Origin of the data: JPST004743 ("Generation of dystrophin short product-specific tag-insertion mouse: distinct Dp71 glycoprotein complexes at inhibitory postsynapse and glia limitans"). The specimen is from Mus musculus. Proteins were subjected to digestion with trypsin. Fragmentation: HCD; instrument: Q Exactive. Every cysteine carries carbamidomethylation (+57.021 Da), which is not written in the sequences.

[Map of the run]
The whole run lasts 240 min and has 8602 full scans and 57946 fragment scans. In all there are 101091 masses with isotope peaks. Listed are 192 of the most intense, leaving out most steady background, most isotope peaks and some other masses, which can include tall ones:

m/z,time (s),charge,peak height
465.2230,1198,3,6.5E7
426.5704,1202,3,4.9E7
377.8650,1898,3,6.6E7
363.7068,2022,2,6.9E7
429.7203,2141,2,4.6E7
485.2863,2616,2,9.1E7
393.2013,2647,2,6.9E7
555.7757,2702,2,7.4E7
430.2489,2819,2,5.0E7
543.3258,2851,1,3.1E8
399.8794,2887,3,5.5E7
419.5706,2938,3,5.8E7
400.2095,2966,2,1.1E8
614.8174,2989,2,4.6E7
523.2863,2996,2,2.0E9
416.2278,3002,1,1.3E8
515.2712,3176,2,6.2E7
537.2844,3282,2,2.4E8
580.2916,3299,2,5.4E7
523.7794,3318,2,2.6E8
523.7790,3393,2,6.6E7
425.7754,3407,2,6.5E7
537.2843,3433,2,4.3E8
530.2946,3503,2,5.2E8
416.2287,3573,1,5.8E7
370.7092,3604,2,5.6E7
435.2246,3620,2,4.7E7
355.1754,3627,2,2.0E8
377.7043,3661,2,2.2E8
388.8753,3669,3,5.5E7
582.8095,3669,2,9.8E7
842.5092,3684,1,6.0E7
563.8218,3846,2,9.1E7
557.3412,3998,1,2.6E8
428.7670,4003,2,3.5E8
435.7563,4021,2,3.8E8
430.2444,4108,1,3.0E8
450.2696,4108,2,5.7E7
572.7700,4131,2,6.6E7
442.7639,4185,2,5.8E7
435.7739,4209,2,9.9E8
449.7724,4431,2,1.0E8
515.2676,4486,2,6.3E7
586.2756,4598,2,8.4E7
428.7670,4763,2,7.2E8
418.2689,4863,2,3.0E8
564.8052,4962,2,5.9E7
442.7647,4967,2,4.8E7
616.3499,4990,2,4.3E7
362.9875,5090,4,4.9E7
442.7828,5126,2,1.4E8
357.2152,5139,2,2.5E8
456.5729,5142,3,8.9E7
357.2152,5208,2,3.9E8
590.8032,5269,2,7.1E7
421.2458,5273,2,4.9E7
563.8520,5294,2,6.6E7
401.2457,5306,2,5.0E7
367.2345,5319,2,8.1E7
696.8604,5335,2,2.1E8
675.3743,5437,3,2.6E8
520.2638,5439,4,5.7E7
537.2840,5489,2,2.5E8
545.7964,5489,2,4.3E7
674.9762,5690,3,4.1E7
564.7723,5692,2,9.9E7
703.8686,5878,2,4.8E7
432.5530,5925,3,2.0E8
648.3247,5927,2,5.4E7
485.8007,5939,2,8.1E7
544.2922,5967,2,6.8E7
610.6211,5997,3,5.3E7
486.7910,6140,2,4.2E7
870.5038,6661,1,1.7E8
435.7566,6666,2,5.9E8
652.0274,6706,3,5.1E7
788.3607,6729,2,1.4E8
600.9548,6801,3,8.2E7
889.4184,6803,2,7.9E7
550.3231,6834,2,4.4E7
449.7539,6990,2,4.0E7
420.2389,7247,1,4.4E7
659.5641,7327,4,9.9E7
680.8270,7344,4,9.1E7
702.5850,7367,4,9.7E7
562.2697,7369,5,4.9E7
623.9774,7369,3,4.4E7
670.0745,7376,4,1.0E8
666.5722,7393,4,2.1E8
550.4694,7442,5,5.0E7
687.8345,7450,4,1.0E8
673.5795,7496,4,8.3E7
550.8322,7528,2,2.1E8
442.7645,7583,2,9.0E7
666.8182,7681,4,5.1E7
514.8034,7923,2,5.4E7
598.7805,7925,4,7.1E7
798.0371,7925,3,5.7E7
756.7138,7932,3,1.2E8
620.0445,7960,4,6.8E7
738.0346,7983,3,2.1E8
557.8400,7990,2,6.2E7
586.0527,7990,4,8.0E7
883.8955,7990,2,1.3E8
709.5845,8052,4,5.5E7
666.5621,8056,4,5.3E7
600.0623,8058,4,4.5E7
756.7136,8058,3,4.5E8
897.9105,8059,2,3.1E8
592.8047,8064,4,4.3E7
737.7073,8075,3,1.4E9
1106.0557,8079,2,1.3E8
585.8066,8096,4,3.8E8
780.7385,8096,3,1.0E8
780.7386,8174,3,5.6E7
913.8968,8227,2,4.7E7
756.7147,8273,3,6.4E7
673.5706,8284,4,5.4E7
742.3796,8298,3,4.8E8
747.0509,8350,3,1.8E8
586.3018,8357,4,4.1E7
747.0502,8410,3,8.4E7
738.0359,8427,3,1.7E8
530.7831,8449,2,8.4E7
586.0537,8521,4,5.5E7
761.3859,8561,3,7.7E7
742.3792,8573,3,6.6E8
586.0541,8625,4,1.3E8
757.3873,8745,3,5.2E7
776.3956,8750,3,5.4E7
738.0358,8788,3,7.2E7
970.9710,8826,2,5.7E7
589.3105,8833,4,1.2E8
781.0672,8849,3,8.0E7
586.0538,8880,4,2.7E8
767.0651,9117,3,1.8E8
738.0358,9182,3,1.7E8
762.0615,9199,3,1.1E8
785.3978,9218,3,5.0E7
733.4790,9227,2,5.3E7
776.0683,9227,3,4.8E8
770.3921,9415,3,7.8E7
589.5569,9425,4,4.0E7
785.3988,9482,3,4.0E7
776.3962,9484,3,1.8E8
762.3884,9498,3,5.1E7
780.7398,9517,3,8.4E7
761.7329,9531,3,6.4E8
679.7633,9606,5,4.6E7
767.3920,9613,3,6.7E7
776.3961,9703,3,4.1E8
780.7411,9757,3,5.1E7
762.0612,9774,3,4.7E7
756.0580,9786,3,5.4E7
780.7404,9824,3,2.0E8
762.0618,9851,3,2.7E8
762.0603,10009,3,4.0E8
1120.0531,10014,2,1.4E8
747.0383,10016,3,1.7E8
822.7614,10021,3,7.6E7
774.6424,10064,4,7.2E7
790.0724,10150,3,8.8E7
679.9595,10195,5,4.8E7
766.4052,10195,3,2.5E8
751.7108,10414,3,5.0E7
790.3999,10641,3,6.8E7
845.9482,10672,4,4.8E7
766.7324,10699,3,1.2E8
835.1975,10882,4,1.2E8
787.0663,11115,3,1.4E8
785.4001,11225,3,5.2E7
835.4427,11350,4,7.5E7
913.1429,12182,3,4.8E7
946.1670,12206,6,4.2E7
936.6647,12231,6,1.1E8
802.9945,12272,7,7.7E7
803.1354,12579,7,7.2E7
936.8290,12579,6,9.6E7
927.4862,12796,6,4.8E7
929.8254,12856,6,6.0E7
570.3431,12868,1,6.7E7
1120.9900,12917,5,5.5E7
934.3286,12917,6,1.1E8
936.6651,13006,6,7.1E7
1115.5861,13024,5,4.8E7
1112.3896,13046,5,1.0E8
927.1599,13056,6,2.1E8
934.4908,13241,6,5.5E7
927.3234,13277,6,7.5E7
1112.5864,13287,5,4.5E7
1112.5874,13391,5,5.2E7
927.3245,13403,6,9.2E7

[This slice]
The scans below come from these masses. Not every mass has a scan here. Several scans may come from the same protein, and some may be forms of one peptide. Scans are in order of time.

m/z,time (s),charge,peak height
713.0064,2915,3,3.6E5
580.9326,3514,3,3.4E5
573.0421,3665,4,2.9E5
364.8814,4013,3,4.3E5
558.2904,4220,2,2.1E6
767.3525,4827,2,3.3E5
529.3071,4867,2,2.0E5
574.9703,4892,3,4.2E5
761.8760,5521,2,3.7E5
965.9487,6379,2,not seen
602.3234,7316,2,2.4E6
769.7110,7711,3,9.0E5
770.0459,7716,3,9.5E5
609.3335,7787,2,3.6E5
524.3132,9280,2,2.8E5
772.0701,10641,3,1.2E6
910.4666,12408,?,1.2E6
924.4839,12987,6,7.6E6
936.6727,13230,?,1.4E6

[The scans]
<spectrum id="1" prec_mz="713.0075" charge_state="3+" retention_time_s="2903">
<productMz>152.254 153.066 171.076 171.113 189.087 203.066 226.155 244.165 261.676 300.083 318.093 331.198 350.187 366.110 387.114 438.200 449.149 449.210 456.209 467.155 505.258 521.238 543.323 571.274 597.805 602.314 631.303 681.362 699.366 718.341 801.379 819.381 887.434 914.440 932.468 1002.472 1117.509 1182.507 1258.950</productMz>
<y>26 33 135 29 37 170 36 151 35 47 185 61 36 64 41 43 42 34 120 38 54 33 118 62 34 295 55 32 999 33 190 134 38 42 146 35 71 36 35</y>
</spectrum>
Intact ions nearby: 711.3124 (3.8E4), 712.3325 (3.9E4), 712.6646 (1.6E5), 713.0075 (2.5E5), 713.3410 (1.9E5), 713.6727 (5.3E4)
Candidates, best first: {"KSASQESTLSDDSTPPSSSPK via the M+1 peak": "almost certain, 99%"}
Ion assignments: 171.076 = ST-H2O internal, 189.087 = ST internal, 203.066 = SD internal, 226.155 = y2-H2O, 244.165 = y2, 300.083 = SDD-H2O internal, 318.093 = SDD internal, 331.198 = y3, 350.187 = y7++, 456.209 = PPSSS internal, 505.258 = y5, 602.314 = y6, 631.303 = b6, 681.362 = y7-H2O, 699.366 = y7, 718.341 = b7, 801.379 = b8-H2O, 819.381 = b8, 887.434 = y9, 932.468 = b9, 1002.472 = y10, 1117.509 = y11

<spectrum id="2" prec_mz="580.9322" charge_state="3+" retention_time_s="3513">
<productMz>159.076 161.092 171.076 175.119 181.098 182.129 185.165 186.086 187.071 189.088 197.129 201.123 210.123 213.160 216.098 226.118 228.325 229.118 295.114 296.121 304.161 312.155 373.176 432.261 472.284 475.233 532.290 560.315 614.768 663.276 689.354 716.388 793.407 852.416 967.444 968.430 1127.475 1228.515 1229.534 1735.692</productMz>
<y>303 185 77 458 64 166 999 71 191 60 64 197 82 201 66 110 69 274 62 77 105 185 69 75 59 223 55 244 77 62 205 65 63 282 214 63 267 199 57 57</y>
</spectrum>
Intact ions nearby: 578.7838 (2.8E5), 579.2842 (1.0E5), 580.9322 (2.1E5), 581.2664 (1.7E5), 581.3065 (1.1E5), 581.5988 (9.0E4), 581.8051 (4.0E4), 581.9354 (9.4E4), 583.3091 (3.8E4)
Candidates, best first: {"VLDANTCDYEQKER": "almost certain, 99%"}
Ion assignments: 159.076 = DA-CO internal, 175.119 = y1, 185.165 = a2, 186.086 = AN internal, 187.071 = DA internal, 201.123 = LD-CO internal, 213.160 = b2, 216.098 = NT internal, 229.118 = LD internal, 304.161 = y2, 432.261 = y3, 560.315 = y4, 614.768 = y9++, 663.276 = y10-NH3++, 689.354 = y5, 852.416 = y6, 967.444 = y7, 1127.475 = y8, 1228.515 = y9

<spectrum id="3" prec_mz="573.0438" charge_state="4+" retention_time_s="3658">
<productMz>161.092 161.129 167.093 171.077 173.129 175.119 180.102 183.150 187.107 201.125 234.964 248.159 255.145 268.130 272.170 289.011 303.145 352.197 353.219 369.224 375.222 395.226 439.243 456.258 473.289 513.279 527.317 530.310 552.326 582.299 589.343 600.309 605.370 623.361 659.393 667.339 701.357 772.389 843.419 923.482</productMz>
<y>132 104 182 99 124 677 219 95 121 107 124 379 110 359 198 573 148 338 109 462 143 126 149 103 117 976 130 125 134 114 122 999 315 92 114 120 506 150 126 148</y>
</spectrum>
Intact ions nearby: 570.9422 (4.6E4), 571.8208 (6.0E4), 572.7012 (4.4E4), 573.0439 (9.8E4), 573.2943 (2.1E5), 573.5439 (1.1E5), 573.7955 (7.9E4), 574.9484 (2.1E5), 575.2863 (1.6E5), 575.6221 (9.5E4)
Candidates, best first: {"YRPLHNAASHEGLAATSGSPPR": "almost certain, 99%"}
Ion assignments: 175.119 = y1, 255.145 = y2-NH3, 272.170 = y2, 303.145 = b2-NH3, 352.197 = y3-NH3, 369.224 = y3, 456.258 = y4, 513.279 = y5, 530.310 = b4, 582.299 = y6-H2O, 600.309 = y6, 701.357 = y7, 772.389 = y8, 843.419 = y9, 923.482 = b8

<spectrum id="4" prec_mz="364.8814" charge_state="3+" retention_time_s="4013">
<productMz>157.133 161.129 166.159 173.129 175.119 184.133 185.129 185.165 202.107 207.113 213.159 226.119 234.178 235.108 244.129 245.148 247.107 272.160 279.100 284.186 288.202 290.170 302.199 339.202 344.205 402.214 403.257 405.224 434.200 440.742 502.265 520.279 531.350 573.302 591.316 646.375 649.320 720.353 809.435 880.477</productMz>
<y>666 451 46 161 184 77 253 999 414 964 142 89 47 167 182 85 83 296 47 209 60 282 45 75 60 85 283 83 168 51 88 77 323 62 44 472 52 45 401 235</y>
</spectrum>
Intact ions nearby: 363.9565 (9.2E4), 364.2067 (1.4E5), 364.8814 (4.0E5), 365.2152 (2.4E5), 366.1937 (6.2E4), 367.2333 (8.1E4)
Candidates, best first: {"VLAYDKLEK(+14.02)": "about even, 55%", "VLAYDKLE(+14.02)K": "less likely, 30%"}
Positional isomers that this scan does not fully resolve.
Ion assignments, taking the likeliest candidate: 157.133 = LA-CO internal, 161.129 = y1, 185.129 = LA internal, 185.165 = a2, 207.113 = AY-CO internal, 213.159 = b2, 235.108 = AY internal, 244.129 = DK internal, 272.160 = y2-H2O, 290.170 = y2, 403.257 = y3, 405.224 = y6++, 440.742 = y7++, 520.279 = YDKL internal, 531.350 = y4, 646.375 = y5, 809.435 = y6, 880.477 = y7

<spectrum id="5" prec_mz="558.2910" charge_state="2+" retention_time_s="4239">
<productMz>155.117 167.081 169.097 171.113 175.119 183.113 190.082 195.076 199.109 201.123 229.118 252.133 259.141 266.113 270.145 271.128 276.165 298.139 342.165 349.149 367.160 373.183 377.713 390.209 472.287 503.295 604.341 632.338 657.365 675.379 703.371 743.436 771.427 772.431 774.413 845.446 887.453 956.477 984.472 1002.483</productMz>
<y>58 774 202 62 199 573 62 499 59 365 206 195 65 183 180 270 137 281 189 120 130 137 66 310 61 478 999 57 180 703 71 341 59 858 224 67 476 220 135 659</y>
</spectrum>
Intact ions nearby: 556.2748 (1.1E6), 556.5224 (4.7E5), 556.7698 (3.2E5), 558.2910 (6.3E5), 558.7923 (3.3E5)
Candidates, best first: not identified

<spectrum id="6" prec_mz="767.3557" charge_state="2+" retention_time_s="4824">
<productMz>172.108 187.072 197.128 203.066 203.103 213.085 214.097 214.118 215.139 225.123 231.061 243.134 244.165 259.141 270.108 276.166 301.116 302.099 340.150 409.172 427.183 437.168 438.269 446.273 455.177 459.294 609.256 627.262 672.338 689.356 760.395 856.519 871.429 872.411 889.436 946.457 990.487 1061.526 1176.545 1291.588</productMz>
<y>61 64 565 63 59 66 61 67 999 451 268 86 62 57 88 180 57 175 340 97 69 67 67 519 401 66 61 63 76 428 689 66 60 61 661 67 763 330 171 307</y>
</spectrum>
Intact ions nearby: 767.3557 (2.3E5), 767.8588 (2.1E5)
Candidates, best first: {"ELDDATEANEGLSR(+14.02)": "highly likely, 90%"}
Ion assignments: 172.108 = y1-NH3, 187.072 = DA internal, 203.066 = DD-CO internal, 215.139 = a2, 225.123 = b2-H2O, 231.061 = DD internal, 243.134 = b2, 259.141 = y2-NH3, 276.166 = y2, 301.116 = NEG internal, 302.099 = DDA internal, 340.150 = b3-H2O, 446.273 = y4, 455.177 = b4-H2O, 627.262 = b6-H2O, 672.338 = y6-NH3, 689.356 = y6, 760.395 = y7, 871.429 = y8-H2O, 872.411 = y8-NH3, 889.436 = y8, 990.487 = y9, 1061.526 = y10, 1176.545 = y11, 1291.588 = y12

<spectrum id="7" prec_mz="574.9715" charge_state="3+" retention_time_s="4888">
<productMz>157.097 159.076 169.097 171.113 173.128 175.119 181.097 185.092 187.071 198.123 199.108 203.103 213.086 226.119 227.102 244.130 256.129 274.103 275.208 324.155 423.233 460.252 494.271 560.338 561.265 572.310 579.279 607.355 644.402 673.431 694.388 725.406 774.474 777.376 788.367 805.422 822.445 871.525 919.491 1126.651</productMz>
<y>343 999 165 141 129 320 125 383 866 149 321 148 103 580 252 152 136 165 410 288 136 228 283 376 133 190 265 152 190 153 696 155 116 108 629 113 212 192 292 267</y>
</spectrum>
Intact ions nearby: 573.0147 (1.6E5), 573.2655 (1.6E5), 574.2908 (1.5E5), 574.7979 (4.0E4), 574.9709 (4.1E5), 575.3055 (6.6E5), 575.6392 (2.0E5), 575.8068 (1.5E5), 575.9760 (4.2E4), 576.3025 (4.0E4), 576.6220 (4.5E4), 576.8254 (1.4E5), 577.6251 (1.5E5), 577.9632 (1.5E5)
Candidates, best first: {"DASPPEPASPTIGLDKK": "almost certain, 99%"}
Ion assignments: 159.076 = a2, 187.071 = b2, 256.129 = ASP internal, 274.103 = b3, 275.208 = y2, 324.155 = PPE internal, 560.338 = y5, 579.279 = PPEPAS internal, 673.431 = y6, 725.406 = y14++, 774.474 = y7, 871.525 = y8, 1126.651 = y11

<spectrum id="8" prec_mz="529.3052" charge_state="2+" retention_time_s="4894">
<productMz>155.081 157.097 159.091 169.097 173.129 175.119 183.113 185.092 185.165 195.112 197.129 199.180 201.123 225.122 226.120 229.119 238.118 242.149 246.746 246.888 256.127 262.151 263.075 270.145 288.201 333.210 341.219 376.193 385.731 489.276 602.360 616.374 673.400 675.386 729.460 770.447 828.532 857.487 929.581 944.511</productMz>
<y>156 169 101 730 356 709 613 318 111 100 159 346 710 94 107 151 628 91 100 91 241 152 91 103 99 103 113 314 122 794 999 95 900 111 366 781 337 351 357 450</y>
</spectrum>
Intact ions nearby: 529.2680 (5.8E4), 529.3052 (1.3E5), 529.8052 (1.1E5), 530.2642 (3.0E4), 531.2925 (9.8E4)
Candidates, best first: {"LSSPALLNSR": "more likely than not, 75%", "something else": "less likely, 25%"}
Ion assignments: 157.097 = SP-CO internal, 169.097 = PA internal, 173.129 = a2, 175.119 = y1, 183.113 = b2-H2O, 185.092 = SP internal, 201.123 = b2, 238.118 = SPA-H2O internal, 256.127 = SPA internal, 262.151 = y2, 270.145 = b3-H2O, 341.219 = LLN internal, 376.193 = y3, 385.731 = y7++, 489.276 = y4, 602.360 = y5, 673.400 = y6, 770.447 = y7, 857.487 = y8, 944.511 = y9

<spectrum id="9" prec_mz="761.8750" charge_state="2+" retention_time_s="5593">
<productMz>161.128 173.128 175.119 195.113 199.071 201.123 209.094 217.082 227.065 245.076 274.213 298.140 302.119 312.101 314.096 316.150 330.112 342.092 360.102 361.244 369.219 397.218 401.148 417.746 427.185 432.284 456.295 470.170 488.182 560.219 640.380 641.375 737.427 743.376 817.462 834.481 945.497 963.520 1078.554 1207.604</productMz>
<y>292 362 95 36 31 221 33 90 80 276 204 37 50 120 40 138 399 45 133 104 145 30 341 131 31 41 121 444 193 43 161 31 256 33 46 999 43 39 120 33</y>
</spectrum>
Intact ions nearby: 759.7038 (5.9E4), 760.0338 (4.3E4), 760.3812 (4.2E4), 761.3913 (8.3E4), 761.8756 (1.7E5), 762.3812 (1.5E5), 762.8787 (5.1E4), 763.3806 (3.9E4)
Candidates, best first: {"SLDEDEPPPSPLAR": "almost certain, 99%"}
Ion assignments: 173.128 = a2, 175.119 = y1, 195.113 = PP internal, 201.123 = b2, 217.082 = DE-CO internal, 227.065 = DE-H2O internal, 245.076 = DE internal, 298.140 = b3-H2O, 316.150 = b3, 342.092 = DED-H2O internal, 360.102 = DED internal, 369.219 = y7++, 417.746 = y8++, 427.185 = b4-H2O, 456.295 = y4, 560.219 = b5, 640.380 = y6, 737.427 = y7, 817.462 = y8-NH3, 834.481 = y8, 963.520 = y9, 1078.554 = y10, 1207.604 = y11

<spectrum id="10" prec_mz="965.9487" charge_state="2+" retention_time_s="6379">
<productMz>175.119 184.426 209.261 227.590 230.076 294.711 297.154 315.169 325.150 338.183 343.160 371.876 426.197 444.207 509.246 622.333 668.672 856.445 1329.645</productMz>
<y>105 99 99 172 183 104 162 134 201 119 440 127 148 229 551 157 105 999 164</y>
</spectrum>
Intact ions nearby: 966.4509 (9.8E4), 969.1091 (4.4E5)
Candidates, best first: {"(+27.99)-NSITSATDEQPHIGNYR": "highly likely, 85%", "something else": "less likely, 15%"}
Ion assignments: 175.119 = y1, 230.076 = b2, 315.169 = a3, 325.150 = b3-H2O, 338.183 = y2, 343.160 = b3, 426.197 = b4-H2O, 444.207 = b4, 509.246 = y4, 622.333 = y5, 856.445 = y7

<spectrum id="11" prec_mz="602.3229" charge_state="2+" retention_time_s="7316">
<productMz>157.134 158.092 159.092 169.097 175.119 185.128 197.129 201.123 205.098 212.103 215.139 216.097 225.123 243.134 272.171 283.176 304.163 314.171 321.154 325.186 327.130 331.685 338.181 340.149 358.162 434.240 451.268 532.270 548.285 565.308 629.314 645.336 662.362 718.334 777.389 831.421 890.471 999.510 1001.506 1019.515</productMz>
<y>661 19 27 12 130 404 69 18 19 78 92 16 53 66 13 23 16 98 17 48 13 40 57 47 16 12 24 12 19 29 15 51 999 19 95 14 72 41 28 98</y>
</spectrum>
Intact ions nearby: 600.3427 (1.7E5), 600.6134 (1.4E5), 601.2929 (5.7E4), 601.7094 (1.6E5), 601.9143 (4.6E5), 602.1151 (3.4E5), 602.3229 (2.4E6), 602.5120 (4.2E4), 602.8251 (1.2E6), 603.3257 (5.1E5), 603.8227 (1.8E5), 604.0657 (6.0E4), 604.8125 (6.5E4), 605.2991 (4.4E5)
Candidates, best first: {"ALELDPNLYR": "almost certain, 99%"}
Ion assignments: 157.134 = a2, 158.092 = y1-NH3, 175.119 = y1, 185.128 = b2, 212.103 = PN internal, 215.139 = LE-CO internal, 225.123 = LE-H2O internal, 243.134 = LE internal, 314.171 = b3, 321.154 = y2-NH3, 325.186 = PNL internal, 327.130 = DPN internal, 331.685 = y5++, 338.181 = y2, 340.149 = ELD-H2O internal, 358.162 = ELD internal, 434.240 = y3-NH3, 451.268 = y3, 548.285 = y4-NH3, 565.308 = y4, 645.336 = y5-NH3, 662.362 = y5, 777.389 = y6, 890.471 = y7, 1001.506 = y8-H2O, 1019.515 = y8

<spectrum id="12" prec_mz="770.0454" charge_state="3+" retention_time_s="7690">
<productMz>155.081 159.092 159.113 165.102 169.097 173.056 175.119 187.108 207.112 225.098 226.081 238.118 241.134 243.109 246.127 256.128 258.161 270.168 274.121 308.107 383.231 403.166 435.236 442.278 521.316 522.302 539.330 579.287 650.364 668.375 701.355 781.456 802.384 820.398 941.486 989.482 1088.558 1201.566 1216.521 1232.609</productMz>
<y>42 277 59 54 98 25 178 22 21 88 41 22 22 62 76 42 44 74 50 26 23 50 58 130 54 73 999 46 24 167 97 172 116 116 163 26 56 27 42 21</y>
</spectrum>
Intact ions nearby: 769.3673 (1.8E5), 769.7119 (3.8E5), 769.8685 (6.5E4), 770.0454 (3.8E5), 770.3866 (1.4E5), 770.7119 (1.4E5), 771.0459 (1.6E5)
Candidates, best first: {"SPLHSGPGSPASGSFCLEPPGLR via the M+1 peak": "almost certain, 99%"}
Ion assignments: 155.081 = GP internal, 169.097 = PA internal, 175.119 = y1, 225.098 = HS internal, 238.118 = SPA-H2O internal, 246.127 = CL-CO internal, 256.128 = SPA internal, 270.168 = y5++, 274.121 = CL internal, 308.107 = FC internal, 403.166 = CLE internal, 435.236 = b4, 442.278 = y4, 522.302 = y5-NH3, 539.330 = y5, 579.287 = b6, 650.364 = y6-H2O, 668.375 = y6, 781.456 = y7, 802.384 = b9-H2O, 820.398 = b9, 941.486 = y8, 1088.558 = y9, 1201.566 = b14-H2O, 1232.609 = y11

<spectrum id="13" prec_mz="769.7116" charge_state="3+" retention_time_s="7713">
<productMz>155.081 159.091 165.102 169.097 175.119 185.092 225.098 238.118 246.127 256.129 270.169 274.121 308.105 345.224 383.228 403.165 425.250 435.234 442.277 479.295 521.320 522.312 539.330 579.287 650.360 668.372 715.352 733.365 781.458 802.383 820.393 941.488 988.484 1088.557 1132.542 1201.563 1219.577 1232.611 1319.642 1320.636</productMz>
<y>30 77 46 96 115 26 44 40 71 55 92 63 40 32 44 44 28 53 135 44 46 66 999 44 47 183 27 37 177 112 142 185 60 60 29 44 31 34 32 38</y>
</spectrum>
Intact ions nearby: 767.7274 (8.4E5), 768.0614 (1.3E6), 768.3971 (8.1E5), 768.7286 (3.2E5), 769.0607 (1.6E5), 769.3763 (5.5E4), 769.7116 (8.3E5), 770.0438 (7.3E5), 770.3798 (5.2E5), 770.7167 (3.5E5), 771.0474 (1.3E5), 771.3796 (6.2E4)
Candidates, best first: {"SPLHSGPGSPASGSFCLEPPGLR": "almost certain, 99%"}
Ion assignments: 155.081 = GP internal, 169.097 = PA internal, 175.119 = y1, 185.092 = b2, 225.098 = HS internal, 238.118 = SPA-H2O internal, 246.127 = CL-CO internal, 256.129 = SPA internal, 270.169 = y5++, 274.121 = CL internal, 308.105 = FC internal, 345.224 = y3, 403.165 = CLE internal, 425.250 = y4-NH3, 435.234 = b4, 442.277 = y4, 539.330 = y5, 579.287 = b6, 650.360 = y6-H2O, 668.372 = y6, 715.352 = b8-H2O, 733.365 = b8, 781.458 = y7, 802.383 = b9-H2O, 820.393 = b9, 941.488 = y8, 988.484 = b11, 1088.557 = y9, 1132.542 = b13, 1201.563 = b14-H2O, 1219.577 = b14, 1232.611 = y11, 1319.642 = y12, 1320.636 = y12 iso1

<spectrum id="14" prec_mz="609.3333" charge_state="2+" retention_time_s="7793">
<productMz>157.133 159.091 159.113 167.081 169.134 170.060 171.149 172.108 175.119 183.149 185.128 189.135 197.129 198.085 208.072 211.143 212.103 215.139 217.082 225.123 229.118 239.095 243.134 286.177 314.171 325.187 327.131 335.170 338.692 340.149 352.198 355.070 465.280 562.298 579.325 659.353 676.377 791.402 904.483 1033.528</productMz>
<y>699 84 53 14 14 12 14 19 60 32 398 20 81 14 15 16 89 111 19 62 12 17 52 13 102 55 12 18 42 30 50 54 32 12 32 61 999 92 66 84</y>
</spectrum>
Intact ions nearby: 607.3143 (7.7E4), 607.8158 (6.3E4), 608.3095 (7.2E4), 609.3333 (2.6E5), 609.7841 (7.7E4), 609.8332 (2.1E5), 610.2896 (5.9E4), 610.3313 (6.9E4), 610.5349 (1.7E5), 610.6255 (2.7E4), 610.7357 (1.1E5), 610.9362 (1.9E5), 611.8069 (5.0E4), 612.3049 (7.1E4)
Compared with scan 11, this peptide measures about 14.02 Da heavier. Recurring here: scan 11's b2 and b3. Moved by the same mass: scan 11's y1 to 189.135, y2 to 352.198, y3 to 465.280, y4 to 579.325, y5 to 676.377.
Candidates, best first: {"ALELDPNLYR(+14.02)": "highly likely, 90%"}
Ion assignments: 157.133 = a2, 172.108 = y1-NH3, 185.128 = b2, 189.135 = y1, 212.103 = PN internal, 215.139 = LE-CO internal, 225.123 = LE-H2O internal, 229.118 = LD internal, 243.134 = LE internal, 286.177 = a3, 314.171 = b3, 325.187 = PNL internal, 327.131 = DPN internal, 335.170 = y2-NH3, 338.692 = y5++, 352.198 = y2, 465.280 = y3, 562.298 = y4-NH3, 579.325 = y4, 659.353 = y5-NH3, 676.377 = y5, 791.402 = y6, 904.483 = y7, 1033.528 = y8

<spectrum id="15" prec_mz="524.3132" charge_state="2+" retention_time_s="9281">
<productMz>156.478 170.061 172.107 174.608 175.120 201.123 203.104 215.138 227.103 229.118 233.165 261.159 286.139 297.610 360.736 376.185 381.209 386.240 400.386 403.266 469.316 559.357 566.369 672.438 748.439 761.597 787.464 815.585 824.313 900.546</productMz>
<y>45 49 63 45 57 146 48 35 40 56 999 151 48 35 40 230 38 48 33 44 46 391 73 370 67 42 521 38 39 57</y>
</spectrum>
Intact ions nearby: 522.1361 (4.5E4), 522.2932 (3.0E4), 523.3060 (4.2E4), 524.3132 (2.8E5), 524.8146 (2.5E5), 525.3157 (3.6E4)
Candidates, best first: {"FLDLGVTLR(+14.02)": "more likely than not, 80%", "something else": "less likely, 20%"}
Ion assignments: 172.107 = y1-NH3, 201.123 = VT internal, 215.138 = TL internal, 229.118 = LD internal, 233.165 = a2, 261.159 = b2, 286.139 = DLG internal, 376.185 = b3, 386.240 = y3-NH3, 403.266 = y3, 559.357 = y5, 672.438 = y6, 787.464 = y7, 900.546 = y8

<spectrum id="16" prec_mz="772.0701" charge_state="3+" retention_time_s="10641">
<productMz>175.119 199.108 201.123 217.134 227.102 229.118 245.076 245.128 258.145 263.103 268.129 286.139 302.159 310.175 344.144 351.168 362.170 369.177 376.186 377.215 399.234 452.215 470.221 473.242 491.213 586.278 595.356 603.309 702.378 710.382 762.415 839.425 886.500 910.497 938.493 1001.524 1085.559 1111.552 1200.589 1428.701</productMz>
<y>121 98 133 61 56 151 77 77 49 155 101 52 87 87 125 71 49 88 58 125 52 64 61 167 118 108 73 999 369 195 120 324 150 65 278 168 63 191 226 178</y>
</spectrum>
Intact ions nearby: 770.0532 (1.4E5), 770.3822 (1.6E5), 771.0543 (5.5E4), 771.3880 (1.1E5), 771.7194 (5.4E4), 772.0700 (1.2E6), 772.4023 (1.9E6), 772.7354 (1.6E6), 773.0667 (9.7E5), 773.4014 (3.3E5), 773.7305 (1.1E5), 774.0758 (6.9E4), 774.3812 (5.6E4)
Candidates, best first: {"LREPVDEVFDLDLAVPETTR": "almost certain, 99%"}
Ion assignments: 175.119 = y1, 199.108 = EP-CO internal, 201.123 = EV-CO internal, 227.102 = EP internal, 229.118 = EV internal, 245.076 = DE internal, 263.103 = FD internal, 302.159 = y5++, 344.144 = VDE internal, 362.170 = VFD internal, 376.186 = EVF internal, 377.215 = y3, 399.234 = b3, 491.213 = DEVF internal, 586.278 = y5-NH3, 595.356 = b5, 603.309 = y5, 702.378 = y6, 710.382 = b6, 839.425 = b7, 886.500 = y8, 910.497 = a8, 938.493 = b8, 1001.524 = y9, 1085.559 = b9, 1200.589 = b10, 1428.701 = b12

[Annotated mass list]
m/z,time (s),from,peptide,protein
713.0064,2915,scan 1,KSASQESTLSDDSTPPSSSPK via the M+1 peak,Samd14
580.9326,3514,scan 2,VLDANTCDYEQKER,Mark1
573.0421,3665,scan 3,YRPLHNAASHEGLAATSGSPPR,Samd14
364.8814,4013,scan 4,VLAYDKLEK(+14.02) (site uncertain),Myh10
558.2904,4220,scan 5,unassigned,-
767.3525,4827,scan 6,ELDDATEANEGLSR(+14.02),Myh10
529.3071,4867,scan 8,LSSPALLNSR (uncertain),-
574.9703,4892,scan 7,DASPPEPASPTIGLDKK,Samd14
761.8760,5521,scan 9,SLDEDEPPPSPLAR,Samd14
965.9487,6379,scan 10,(+27.99)-NSITSATDEQPHIGNYR,Mark1
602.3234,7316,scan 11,ALELDPNLYR,Myh10 (or a close relative)
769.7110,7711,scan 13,SPLHSGPGSPASGSFCLEPPGLR,Samd14
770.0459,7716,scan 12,SPLHSGPGSPASGSFCLEPPGLR via the M+1 peak,Samd14
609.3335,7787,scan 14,ALELDPNLYR(+14.02),Myh10 (or a close relative)
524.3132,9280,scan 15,FLDLGVTLR(+14.02) (uncertain),"Samd14, if the peptide is right"
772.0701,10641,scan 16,LREPVDEVFDLDLAVPETTR,Samd14
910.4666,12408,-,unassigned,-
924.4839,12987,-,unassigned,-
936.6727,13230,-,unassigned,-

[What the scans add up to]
- Scans 1, 3, 7, 9, 12, 13 and 16: 6 peptides of Sterile alpha motif domain-containing protein 14 (Samd14, Q8K070). These scans cover residues 6-25, 84-106, 108-143, 171-187 and 270-290 of its 417 residues. Scan 15 may belong here too.
- Scans 2 and 10: 2 peptides of Serine/threonine-protein kinase MARK1 (Mark1, Q8VHJ5). These scans cover residues 45-61 and 724-737 of its 795 residues.
- Scans 4, 6, 11 and 14: 3 peptides of Myosin-10 (Myh10, Q61879). These scans cover residues 753-762, 1412-1420 and 1906-1919 of its 1976 residues. 1 of the peptides could also come from a close relative.